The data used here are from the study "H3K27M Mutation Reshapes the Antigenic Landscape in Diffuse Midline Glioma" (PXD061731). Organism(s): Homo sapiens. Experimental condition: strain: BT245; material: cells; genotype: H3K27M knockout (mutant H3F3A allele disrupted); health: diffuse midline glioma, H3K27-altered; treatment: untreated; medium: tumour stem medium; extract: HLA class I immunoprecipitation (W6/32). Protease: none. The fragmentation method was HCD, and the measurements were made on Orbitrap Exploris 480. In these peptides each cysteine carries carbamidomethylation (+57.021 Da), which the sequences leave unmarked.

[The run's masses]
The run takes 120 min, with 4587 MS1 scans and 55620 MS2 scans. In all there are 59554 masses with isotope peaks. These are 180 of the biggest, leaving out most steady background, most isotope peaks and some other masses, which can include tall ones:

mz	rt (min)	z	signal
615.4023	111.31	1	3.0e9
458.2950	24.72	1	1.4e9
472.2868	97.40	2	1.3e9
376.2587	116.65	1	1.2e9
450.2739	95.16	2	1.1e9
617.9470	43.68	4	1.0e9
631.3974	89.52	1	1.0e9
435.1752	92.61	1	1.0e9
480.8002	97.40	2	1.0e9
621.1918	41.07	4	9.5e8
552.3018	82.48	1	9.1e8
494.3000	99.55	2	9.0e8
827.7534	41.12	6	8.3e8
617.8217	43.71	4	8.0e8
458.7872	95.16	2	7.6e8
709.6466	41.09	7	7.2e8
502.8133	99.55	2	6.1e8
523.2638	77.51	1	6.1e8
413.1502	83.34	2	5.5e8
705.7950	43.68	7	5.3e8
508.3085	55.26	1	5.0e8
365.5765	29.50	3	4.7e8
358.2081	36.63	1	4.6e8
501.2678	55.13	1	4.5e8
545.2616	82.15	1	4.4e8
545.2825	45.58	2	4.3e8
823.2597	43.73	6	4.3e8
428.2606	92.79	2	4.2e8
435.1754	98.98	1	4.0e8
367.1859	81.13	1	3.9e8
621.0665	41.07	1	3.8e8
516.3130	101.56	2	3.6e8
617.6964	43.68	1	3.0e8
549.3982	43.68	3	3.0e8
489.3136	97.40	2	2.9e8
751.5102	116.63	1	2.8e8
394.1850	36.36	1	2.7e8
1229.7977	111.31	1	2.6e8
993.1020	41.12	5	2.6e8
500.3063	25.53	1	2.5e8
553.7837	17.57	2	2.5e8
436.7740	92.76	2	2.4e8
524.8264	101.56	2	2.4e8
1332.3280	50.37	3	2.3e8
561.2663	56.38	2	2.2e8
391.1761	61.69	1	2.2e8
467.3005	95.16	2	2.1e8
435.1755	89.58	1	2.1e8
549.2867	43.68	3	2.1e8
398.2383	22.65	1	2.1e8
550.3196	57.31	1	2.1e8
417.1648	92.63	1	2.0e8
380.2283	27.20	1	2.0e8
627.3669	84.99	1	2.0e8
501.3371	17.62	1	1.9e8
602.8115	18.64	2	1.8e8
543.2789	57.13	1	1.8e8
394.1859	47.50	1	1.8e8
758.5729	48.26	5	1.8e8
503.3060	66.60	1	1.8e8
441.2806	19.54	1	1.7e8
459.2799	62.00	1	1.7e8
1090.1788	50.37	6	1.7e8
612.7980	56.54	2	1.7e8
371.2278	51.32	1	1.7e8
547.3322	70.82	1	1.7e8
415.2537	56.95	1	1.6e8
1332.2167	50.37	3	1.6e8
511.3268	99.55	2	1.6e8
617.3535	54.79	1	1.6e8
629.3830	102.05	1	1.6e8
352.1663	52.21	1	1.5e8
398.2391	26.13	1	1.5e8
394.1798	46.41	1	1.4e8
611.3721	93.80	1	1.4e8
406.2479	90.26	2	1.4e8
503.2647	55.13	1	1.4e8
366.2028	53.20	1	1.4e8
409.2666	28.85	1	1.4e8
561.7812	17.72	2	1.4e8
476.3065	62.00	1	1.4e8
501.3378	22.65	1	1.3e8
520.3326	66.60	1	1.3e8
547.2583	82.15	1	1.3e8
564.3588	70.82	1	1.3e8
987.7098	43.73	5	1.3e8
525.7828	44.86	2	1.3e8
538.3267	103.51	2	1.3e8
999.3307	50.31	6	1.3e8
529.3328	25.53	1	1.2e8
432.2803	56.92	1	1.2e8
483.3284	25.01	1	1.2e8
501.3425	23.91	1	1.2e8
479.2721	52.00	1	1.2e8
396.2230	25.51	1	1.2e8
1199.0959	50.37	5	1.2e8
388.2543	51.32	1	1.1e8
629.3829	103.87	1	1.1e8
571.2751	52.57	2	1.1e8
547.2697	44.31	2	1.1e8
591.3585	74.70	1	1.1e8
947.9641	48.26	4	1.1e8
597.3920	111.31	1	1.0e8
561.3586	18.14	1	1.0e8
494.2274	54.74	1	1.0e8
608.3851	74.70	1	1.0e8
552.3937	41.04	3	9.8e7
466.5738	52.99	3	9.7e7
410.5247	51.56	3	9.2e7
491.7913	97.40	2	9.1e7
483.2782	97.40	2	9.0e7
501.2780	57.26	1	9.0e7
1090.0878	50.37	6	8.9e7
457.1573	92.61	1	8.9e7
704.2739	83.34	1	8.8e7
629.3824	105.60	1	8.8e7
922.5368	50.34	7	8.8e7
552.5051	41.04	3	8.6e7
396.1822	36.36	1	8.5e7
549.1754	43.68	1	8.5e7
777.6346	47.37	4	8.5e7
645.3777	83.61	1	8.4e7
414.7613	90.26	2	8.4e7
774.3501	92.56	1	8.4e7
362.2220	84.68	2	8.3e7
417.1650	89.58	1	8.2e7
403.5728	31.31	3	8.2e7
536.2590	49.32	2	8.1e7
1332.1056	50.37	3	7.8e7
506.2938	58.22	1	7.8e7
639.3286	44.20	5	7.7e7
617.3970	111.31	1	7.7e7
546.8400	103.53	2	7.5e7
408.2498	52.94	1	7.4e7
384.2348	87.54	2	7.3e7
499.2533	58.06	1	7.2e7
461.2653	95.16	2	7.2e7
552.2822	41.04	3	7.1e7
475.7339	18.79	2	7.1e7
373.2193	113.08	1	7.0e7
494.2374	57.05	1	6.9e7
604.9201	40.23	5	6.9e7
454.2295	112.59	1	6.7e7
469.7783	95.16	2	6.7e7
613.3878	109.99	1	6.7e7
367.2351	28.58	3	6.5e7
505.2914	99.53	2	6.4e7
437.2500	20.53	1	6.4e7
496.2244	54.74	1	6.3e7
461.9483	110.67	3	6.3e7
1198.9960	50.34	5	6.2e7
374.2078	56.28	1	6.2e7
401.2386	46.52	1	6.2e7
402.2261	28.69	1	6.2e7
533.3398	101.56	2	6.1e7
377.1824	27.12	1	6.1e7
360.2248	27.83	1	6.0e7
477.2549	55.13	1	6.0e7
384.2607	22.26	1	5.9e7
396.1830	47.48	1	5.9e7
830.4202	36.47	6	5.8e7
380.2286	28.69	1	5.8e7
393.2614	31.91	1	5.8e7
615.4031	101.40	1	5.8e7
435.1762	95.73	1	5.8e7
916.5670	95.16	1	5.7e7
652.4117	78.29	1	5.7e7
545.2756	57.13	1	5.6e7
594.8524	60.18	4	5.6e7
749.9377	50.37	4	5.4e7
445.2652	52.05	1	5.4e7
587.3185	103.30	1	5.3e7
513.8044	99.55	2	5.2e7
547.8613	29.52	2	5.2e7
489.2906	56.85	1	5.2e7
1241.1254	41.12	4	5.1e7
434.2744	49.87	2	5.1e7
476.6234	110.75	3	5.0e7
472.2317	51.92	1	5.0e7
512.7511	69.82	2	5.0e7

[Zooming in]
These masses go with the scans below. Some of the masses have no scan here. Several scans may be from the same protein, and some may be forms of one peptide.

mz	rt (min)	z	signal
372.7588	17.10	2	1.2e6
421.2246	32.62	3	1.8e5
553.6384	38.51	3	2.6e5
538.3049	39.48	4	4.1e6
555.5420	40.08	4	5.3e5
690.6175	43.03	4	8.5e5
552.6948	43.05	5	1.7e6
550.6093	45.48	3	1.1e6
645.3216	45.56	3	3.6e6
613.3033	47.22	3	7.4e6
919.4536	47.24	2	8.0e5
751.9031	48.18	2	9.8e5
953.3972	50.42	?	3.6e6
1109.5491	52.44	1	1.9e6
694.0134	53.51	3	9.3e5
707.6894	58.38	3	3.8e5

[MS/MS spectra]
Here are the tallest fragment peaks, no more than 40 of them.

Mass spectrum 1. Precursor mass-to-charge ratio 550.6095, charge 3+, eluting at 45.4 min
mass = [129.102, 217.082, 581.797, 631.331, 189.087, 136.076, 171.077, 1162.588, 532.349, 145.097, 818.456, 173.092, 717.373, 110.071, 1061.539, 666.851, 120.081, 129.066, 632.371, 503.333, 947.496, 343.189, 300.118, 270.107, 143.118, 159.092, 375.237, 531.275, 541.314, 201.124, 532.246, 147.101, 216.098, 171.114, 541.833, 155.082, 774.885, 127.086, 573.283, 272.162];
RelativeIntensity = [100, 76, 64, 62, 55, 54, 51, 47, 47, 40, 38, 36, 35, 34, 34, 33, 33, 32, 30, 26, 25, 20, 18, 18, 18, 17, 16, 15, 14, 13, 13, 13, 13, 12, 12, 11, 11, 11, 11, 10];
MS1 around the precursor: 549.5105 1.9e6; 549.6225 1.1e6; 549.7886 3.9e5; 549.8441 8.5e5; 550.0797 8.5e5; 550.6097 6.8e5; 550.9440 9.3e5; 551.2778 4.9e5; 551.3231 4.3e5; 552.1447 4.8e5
Annotation: {"143.12": "AV-CO internal", "145.10": "TA-CO internal", "155.08": "TA-H2O internal", "159.09": "W immonium", "171.11": "AV internal", "173.09": "TA internal", "189.09": "a2", "201.12": "y2-H2O", "216.10": "TN internal", "217.08": "b2", "272.16": "TAV internal", "300.12": "b3-H2O", "375.24": "y3", "503.33": "y4", "531.28": "y8 2+", "573.28": "y9-NH3 2+", "581.80": "y9 2+", "631.33": "y10 2+", "632.37": "y5", "666.85": "y11 2+", "717.37": "y12 2+", "774.89": "y13 2+", "818.46": "y6", "947.50": "y7", "1061.54": "y8", "1162.59": "y9"}
Possible identities:
1) TDTAVTNEWEKRLS (0.99)

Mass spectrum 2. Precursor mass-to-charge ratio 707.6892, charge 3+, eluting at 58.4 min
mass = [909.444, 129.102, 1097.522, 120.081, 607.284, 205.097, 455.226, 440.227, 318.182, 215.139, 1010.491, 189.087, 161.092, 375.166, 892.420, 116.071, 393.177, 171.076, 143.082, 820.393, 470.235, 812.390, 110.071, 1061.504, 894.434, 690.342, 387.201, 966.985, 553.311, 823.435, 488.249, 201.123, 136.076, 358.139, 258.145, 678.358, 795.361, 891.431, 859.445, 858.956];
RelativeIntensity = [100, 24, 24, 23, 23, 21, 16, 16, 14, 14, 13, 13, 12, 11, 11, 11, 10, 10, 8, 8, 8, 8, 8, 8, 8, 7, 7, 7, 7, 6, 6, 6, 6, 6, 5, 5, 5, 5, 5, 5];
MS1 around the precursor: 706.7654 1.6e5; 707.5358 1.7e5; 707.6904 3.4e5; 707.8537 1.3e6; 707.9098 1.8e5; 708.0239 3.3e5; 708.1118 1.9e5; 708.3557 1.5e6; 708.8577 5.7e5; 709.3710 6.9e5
Annotation: {"161.09": "a2", "171.08": "b2-H2O", "189.09": "b2", "215.14": "y2", "823.44": "y14 2+", "858.96": "y15 2+", "966.99": "y17 2+"}
Possible identities:
1) STDTAVTNEWEKRLSTSPV (0.60)
Another precursor seems to contribute: FGISTPGSDLHVNA/2 at m/z 707.85, with b2 205.10, b3 318.18, y4 440.23, y5 553.31, y8 812.39, y9 909.44, y10 1010.49, y11 1097.52

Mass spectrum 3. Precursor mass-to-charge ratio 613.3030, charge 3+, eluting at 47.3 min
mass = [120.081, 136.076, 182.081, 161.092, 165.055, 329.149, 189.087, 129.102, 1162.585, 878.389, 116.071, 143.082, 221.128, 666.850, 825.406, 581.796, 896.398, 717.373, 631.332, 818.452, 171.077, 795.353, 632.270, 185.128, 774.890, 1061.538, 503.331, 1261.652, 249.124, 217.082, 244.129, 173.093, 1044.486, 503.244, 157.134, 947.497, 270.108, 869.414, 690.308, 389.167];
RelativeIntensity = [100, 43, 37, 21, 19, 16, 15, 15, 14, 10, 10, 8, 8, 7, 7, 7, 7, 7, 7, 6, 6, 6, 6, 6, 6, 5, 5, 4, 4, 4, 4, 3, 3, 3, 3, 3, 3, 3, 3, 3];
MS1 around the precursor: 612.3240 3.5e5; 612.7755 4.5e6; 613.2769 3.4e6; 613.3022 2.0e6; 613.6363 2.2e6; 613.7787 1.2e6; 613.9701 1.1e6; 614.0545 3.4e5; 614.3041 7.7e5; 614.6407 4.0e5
Compared with scan 1, this peptide measures about 188.08 Da heavier. Shared peaks include scan 1's y7, y8, y9, y9 2+, y10 2+, y11 2+, y12 2+ and y13 2+.
Annotation: {"161.09": "a2", "171.08": "b2-H2O", "189.09": "b2", "389.17": "TDTA internal", "503.33": "y4", "581.80": "y9 2+", "631.33": "y10 2+", "666.85": "y11 2+", "717.37": "y12 2+", "774.89": "y13 2+", "818.45": "y6", "825.41": "y14 2+", "947.50": "y7", "1061.54": "y8", "1162.59": "y9", "1261.65": "y10"}
Possible identities:
1) TSTDTAVTNEWEKRLS (0.99)

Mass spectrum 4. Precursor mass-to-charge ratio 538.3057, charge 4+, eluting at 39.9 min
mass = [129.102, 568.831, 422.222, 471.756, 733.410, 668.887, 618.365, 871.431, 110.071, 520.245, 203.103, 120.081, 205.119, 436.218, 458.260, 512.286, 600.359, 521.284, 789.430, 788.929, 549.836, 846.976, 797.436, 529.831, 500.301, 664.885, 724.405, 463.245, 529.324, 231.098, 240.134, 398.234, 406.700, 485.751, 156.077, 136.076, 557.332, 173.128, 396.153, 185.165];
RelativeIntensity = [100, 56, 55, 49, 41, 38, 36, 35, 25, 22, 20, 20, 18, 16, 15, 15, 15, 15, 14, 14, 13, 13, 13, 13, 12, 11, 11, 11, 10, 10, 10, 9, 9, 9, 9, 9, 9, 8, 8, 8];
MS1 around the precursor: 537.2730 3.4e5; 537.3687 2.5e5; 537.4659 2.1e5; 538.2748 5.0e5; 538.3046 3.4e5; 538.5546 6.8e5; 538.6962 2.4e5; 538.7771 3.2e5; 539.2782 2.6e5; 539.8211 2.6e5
Annotation: {"110.07": "H immonium", "156.08": "y1", "203.10": "a2", "231.10": "b2", "398.23": "y6 2+", "458.26": "b4", "512.29": "y8 2+", "557.33": "b5", "568.83": "y9 2+", "618.37": "y10 2+", "668.89": "y11 2+", "724.41": "y12-H2O 2+", "733.41": "y12 2+", "788.93": "y13-NH3 2+", "789.43": "y13-NH3 2+ 13C", "797.44": "y13 2+", "846.98": "y14 2+"}
Possible identities:
1) TEKVVQETVLVEERRVVH (0.99)

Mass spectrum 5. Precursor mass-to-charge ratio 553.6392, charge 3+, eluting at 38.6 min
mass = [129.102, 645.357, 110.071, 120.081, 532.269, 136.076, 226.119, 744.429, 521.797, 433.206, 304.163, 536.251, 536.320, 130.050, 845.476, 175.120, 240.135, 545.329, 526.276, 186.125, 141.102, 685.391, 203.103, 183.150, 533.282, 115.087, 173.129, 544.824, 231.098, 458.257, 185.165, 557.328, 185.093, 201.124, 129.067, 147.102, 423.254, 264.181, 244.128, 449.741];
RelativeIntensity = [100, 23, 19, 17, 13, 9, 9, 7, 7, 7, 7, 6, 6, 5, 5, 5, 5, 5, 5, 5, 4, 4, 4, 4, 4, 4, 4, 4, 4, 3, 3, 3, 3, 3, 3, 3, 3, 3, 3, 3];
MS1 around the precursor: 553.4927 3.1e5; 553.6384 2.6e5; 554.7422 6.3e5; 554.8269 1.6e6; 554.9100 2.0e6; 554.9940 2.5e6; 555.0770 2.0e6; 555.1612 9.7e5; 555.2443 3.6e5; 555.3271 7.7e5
Relative to scan 4, this peptide measures about 491.30 Da lighter. Recurring here: that scan's b2, b4 and b5.
Annotation: {"175.12": "y1", "203.10": "a2", "231.10": "b2", "304.16": "y2", "433.21": "y3", "458.26": "b4", "532.27": "y4", "557.33": "b5", "645.36": "y5", "685.39": "b6", "744.43": "y6", "845.48": "y7"}
Possible identities:
1) TEKVVQETVLVEER (0.99)

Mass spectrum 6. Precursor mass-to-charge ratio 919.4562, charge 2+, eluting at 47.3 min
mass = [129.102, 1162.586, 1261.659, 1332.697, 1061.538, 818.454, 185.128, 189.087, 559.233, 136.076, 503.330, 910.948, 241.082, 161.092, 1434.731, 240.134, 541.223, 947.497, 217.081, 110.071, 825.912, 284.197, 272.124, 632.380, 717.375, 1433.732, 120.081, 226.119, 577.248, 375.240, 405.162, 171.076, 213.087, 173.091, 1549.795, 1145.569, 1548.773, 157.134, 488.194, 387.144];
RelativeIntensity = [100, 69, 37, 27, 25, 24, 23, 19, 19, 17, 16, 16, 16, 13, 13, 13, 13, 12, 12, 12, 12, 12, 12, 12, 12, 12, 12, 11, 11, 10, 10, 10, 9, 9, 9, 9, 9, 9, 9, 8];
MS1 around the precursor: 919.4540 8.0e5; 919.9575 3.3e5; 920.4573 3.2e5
Same neutral mass as scan 3, in a different charge state and at about the same time. The peaks in common include that scan's b2, y4, y6, y7, y8, y9, y10 and y12 2+.
Annotation: {"161.09": "a2", "171.08": "b2-H2O", "173.09": "TA internal", "189.09": "b2", "217.08": "TD internal", "272.12": "b3-H2O", "375.24": "y3", "405.16": "b4", "488.19": "b5-H2O", "503.33": "y4", "559.23": "b6-H2O", "577.25": "b6", "632.38": "y5", "717.38": "y12 2+", "818.45": "y6", "910.95": "prec-NH3 2+", "947.50": "y7", "1061.54": "y8", "1145.57": "y9-NH3", "1162.59": "y9", "1261.66": "y10", "1332.70": "y11", "1433.73": "y12", "1434.73": "y12 13C", "1548.77": "y13"}
Possible identities:
1) TSTDTAVTNEWEKRLS (0.99)

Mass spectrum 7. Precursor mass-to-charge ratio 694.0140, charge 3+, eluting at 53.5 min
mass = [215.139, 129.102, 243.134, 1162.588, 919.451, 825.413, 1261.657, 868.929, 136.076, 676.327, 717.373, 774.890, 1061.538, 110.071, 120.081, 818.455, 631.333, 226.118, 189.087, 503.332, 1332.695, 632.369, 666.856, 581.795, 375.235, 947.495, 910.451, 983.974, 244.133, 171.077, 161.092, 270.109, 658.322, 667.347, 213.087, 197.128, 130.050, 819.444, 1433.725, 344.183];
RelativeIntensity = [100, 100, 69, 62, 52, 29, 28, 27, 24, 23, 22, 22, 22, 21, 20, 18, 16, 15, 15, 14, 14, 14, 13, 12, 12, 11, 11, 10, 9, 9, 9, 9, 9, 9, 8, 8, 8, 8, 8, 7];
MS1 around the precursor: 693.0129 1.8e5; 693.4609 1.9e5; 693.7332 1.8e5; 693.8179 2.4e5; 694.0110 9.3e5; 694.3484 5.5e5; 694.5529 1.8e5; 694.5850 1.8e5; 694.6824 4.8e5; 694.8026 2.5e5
Against scan 6, this peptide measures about 242.12 Da heavier. Recurring here: scan 6's y5, y6, y7, y8, y9, y10, y11 and y12 2+.
Annotation: {"161.09": "TS-CO internal", "171.08": "TS-H2O internal", "189.09": "TS internal", "215.14": "a2", "243.13": "b2", "344.18": "b3", "375.24": "y3", "503.33": "y4", "581.80": "y9 2+", "631.33": "y10 2+", "632.37": "y5", "666.86": "y11 2+", "717.37": "y12 2+", "774.89": "y13 2+", "818.46": "y6", "825.41": "y14 2+", "868.93": "y15 2+", "910.45": "y16-H2O 2+", "919.45": "y16 2+", "947.50": "y7", "983.97": "y17 2+", "1061.54": "y8", "1162.59": "y9", "1261.66": "y10", "1332.70": "y11"}
Possible identities:
1) LETSTDTAVTNEWEKRLS (0.99)

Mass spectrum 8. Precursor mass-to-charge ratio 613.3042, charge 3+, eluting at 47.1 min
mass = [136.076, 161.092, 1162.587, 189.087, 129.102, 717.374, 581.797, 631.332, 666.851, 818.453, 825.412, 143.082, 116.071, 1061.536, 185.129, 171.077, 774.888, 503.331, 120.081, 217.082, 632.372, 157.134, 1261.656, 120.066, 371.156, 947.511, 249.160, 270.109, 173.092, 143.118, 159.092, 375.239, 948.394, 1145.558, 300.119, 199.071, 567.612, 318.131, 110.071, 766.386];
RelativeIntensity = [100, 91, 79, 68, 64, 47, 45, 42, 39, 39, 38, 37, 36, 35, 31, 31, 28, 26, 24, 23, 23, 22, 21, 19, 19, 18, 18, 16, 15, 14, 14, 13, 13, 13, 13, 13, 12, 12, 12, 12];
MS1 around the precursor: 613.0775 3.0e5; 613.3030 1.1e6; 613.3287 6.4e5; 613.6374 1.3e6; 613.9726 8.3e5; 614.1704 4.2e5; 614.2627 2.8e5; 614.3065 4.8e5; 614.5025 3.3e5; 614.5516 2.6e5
Same precursor as scan 3 and at about the same time. The peaks in common include scan 3's y9, y9 2+, y10, y10 2+, y11 2+, y12 2+, y13 2+ and y14 2+.
Annotation: {"159.09": "W immonium", "161.09": "a2", "171.08": "b2-H2O", "173.09": "TA internal", "189.09": "b2", "199.07": "TD-H2O internal", "217.08": "TD internal", "300.12": "TDT-H2O internal", "318.13": "TDT internal", "375.24": "y3", "503.33": "y4", "581.80": "y9 2+", "631.33": "y10 2+", "632.37": "y5", "666.85": "y11 2+", "717.37": "y12 2+", "774.89": "y13 2+", "818.45": "y6", "825.41": "y14 2+", "1061.54": "y8", "1145.56": "y9-NH3", "1162.59": "y9", "1261.66": "y10"}
Possible identities:
1) TSTDTAVTNEWEKRLS (0.99)

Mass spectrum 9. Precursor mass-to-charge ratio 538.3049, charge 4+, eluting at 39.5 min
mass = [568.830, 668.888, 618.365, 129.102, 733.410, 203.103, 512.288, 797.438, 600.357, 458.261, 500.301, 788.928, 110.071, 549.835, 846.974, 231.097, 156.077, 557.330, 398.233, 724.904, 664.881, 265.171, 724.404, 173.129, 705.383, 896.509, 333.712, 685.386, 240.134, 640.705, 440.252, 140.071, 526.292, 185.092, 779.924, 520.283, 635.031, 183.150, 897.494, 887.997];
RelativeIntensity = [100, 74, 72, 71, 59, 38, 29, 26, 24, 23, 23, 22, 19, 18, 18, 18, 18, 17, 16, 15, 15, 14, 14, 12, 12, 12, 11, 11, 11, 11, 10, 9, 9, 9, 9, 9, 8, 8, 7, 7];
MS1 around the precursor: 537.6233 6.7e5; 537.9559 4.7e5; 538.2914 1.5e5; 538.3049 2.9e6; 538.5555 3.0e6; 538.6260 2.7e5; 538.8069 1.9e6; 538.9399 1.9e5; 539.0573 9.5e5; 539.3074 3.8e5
The same precursor as scan 4 and at about the same time. Shared peaks include scan 4's y6 2+, y8 2+, y9 2+, y10 2+, y11 2+, y12 2+, y13 2+ and y14 2+.
Annotation: {"110.07": "H immonium", "156.08": "y1", "203.10": "a2", "231.10": "b2", "333.71": "y5 2+", "398.23": "y6 2+", "440.25": "b4-H2O", "458.26": "b4", "512.29": "y8 2+", "557.33": "b5", "568.83": "y9 2+", "618.37": "y10 2+", "640.71": "y16 3+", "668.89": "y11 2+", "685.39": "b6", "724.40": "y12-H2O 2+", "724.90": "y12-NH3 2+", "733.41": "y12 2+", "788.93": "y13-NH3 2+", "797.44": "y13 2+", "846.97": "y14 2+", "888.00": "y15-NH3 2+", "896.51": "y15 2+"}
Possible identities:
1) TEKVVQETVLVEERRVVH (0.99)

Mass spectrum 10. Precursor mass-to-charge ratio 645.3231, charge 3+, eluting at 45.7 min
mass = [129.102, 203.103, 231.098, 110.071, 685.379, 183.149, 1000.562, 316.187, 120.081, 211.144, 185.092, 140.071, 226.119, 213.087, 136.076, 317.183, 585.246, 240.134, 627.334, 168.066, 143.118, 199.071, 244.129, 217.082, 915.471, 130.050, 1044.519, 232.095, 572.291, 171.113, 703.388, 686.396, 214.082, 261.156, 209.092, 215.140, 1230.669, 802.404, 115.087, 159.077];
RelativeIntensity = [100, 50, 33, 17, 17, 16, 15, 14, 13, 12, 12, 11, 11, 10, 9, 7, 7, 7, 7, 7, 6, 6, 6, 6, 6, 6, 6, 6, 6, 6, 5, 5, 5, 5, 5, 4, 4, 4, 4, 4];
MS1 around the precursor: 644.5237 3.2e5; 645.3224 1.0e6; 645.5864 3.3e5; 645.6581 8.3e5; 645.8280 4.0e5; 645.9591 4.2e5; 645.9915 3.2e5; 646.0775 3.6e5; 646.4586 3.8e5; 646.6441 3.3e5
Annotation: {"110.07": "H immonium", "203.10": "a2", "213.09": "b2-H2O", "214.08": "SSG-H2O internal", "231.10": "b2", "232.10": "SSG internal", "316.19": "y3", "572.29": "PTVHH internal", "685.38": "y6-H2O", "703.39": "y6", "1000.56": "y9"}
Possible identities:
1) TESSGIETEPTVHHLPLS (0.85)

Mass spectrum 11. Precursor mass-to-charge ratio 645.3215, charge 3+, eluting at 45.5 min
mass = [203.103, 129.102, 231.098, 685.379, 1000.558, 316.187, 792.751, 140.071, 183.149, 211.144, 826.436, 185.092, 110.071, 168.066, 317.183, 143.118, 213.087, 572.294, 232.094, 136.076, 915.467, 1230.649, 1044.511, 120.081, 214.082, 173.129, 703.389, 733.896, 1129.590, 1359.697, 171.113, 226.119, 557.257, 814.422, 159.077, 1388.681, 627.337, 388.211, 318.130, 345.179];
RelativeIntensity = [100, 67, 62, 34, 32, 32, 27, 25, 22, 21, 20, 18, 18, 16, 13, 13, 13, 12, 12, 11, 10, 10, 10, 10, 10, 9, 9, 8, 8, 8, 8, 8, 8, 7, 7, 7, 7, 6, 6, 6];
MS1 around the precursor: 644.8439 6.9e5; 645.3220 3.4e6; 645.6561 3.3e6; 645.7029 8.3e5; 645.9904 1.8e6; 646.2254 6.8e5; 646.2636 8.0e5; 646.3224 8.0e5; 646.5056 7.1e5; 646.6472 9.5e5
The same precursor as scan 10 and at about the same time. Shared peaks include scan 10's b2, y3, y6 and y9.
Annotation: {"110.07": "H immonium", "143.12": "GI-CO internal", "171.11": "GI internal", "183.15": "LP-CO internal", "203.10": "a2", "211.14": "LP internal", "213.09": "b2-H2O", "214.08": "SSG-H2O internal", "231.10": "b2", "232.09": "SSG internal", "316.19": "y3", "318.13": "b3", "345.18": "SSGI internal", "388.21": "HHL internal", "557.26": "b6-H2O", "572.29": "PTVHH internal", "685.38": "y6-H2O", "703.39": "y6", "1000.56": "y9", "1230.65": "y11", "1359.70": "y12"}
Possible identities:
1) TESSGIETEPTVHHLPLS (0.85)

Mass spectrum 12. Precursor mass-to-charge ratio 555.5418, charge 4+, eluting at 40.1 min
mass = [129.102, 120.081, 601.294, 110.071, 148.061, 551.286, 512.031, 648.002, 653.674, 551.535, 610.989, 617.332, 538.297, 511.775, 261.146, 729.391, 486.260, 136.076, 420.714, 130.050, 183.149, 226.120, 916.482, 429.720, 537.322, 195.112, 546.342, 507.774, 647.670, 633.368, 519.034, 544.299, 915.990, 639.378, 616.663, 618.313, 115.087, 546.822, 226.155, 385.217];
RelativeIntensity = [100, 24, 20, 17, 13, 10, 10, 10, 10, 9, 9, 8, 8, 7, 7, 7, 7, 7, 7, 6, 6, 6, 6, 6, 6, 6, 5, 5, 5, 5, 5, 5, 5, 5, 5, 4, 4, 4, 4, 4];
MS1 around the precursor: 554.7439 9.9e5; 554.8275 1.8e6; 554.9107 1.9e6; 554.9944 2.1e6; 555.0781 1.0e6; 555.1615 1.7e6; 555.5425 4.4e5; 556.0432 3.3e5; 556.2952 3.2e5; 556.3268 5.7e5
Annotation: {"120.08": "F immonium", "130.05": "y1-H2O", "148.06": "y1", "261.15": "y2", "385.22": "b3", "420.71": "b7-H2O 2+", "429.72": "b7 2+", "544.30": "y10-NH3 2+", "551.29": "prec-NH3 4+", "551.54": "prec-NH3 4+ 13C", "601.29": "b5", "610.99": "b16 3+", "617.33": "y11 2+", "653.67": "b17 3+", "729.39": "b6"}
Possible identities:
1) REVTDKEQEFAARAAKQLE (0.99)

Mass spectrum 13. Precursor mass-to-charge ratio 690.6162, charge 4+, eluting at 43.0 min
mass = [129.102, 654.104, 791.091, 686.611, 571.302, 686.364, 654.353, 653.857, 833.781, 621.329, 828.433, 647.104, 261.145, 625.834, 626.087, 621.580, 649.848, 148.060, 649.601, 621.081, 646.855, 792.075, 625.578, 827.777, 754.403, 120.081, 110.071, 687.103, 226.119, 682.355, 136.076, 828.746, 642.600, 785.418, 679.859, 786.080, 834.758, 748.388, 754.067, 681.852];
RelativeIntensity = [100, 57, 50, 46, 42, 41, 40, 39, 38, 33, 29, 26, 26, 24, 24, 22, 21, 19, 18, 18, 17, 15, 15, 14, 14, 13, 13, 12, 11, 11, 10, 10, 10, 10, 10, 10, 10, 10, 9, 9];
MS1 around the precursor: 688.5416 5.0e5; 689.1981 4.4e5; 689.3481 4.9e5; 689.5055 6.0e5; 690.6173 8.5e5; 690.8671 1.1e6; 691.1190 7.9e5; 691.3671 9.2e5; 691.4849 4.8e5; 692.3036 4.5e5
Against scan 12, the neutral mass is about 540.30 Da heavier. The peaks in common include scan 12's y1 and y2. Shifted by that mass, divided by the ion's charge: that scan's b16 3+ to 791.09 (b21 3+ here), b17 3+ to 833.78 (b22 3+ here).
Annotation: {"120.08": "F immonium", "148.06": "y1", "261.15": "y2", "571.30": "b10 2+", "686.36": "prec-NH3 4+", "686.61": "prec-NH3 4+ 13C", "748.39": "b20 3+", "791.09": "b21 3+", "828.43": "b14 2+", "833.78": "b22 3+"}
Possible identities:
1) STPVRREVTDKEQEFAARAAKQLE (0.90)

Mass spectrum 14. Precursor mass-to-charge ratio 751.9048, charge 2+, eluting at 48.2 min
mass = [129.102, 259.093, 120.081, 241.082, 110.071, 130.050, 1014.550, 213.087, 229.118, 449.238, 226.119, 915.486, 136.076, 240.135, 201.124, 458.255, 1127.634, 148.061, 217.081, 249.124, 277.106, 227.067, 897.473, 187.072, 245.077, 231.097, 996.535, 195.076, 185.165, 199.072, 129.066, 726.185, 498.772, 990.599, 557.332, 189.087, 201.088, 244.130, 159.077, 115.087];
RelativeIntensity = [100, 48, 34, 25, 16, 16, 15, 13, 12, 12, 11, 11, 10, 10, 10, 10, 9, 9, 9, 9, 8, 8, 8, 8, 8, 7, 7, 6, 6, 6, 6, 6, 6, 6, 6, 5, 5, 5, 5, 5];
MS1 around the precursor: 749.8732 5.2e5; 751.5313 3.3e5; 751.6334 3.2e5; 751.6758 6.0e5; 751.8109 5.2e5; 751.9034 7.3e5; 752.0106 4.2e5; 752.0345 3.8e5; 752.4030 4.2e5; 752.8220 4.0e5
Against scan 5, the neutral mass is about 156.10 Da lighter. The peaks in common include that scan's b2, b4 and b5. Moved by the same mass: that scan's y2 to 148.06 (y1 here), y3 to 277.11 (y2 here).
Annotation: {"130.05": "y1-H2O", "148.06": "y1", "213.09": "b2-H2O", "231.10": "b2", "259.09": "y2-H2O", "277.11": "y2", "449.24": "b8-H2O 2+", "458.26": "b4", "498.77": "b9-H2O 2+", "557.33": "b5", "897.47": "b8-H2O", "915.49": "b8", "996.54": "b9-H2O", "1014.55": "b9", "1127.63": "b10"}
Possible identities:
1) TEKVVQETVLVEE (0.99)

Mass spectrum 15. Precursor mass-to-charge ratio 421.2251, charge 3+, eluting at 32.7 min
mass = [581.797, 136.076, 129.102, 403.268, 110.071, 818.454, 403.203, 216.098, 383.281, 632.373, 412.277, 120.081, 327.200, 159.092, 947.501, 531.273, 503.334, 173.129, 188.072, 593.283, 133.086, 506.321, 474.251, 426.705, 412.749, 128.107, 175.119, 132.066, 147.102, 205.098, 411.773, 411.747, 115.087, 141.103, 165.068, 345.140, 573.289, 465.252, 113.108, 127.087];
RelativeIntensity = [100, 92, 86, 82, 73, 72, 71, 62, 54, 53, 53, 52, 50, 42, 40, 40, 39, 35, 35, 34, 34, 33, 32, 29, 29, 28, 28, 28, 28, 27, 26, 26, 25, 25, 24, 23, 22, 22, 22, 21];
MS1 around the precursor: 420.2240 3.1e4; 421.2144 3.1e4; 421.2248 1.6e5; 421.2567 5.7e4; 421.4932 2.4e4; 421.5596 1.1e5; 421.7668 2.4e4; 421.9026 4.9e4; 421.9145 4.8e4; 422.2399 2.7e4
Relative to scan 1, the neutral mass is about 388.15 Da lighter. Shared peaks include scan 1's y4, y5, y6, y7, y8 2+ and y9 2+.
Annotation: {"159.09": "W immonium", "173.13": "a2", "345.14": "TNE internal", "474.25": "y7 2+", "503.33": "y4", "531.27": "y8 2+", "573.29": "y9-NH3 2+", "581.80": "y9 2+", "632.37": "y5", "818.45": "y6", "947.50": "y7"}
Possible identities:
1) VTNEWEKRLS (0.99)

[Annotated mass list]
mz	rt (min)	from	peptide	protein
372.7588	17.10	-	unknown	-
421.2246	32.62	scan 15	VTNEWEKRLS	EPB41L3
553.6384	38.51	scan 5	TEKVVQETVLVEER	EPB41L3
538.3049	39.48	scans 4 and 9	TEKVVQETVLVEERRVVH	EPB41L3
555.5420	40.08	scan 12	REVTDKEQEFAARAAKQLE	EPB41L3
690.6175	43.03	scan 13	STPVRREVTDKEQEFAARAAKQLE	EPB41L3
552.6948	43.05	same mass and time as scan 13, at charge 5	STPVRREVTDKEQEFAARAAKQLE	EPB41L3
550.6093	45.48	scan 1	TDTAVTNEWEKRLS	EPB41L3
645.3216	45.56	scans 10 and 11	TESSGIETEPTVHHLPLS	EPB41L3
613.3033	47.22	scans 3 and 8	TSTDTAVTNEWEKRLS	EPB41L3
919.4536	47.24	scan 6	TSTDTAVTNEWEKRLS	EPB41L3
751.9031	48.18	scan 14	TEKVVQETVLVEE	EPB41L3
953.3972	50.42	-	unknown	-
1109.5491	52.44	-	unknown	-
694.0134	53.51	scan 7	LETSTDTAVTNEWEKRLS	EPB41L3
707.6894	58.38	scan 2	STDTAVTNEWEKRLSTSPV (uncertain)	EPB41L3, if the peptide is right

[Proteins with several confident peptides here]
- Scans 1, 3, 4, 5, 6, 7, 8, 9, 10, 11, 12, 13, 14 and 15: 10 peptides of Band 4.1-like protein 3 (EPB41L3, Q9Y2J2). These scans cover residues 55-78, 743-760 and 830-865 of its 1087 residues. Scan 2 may belong here too.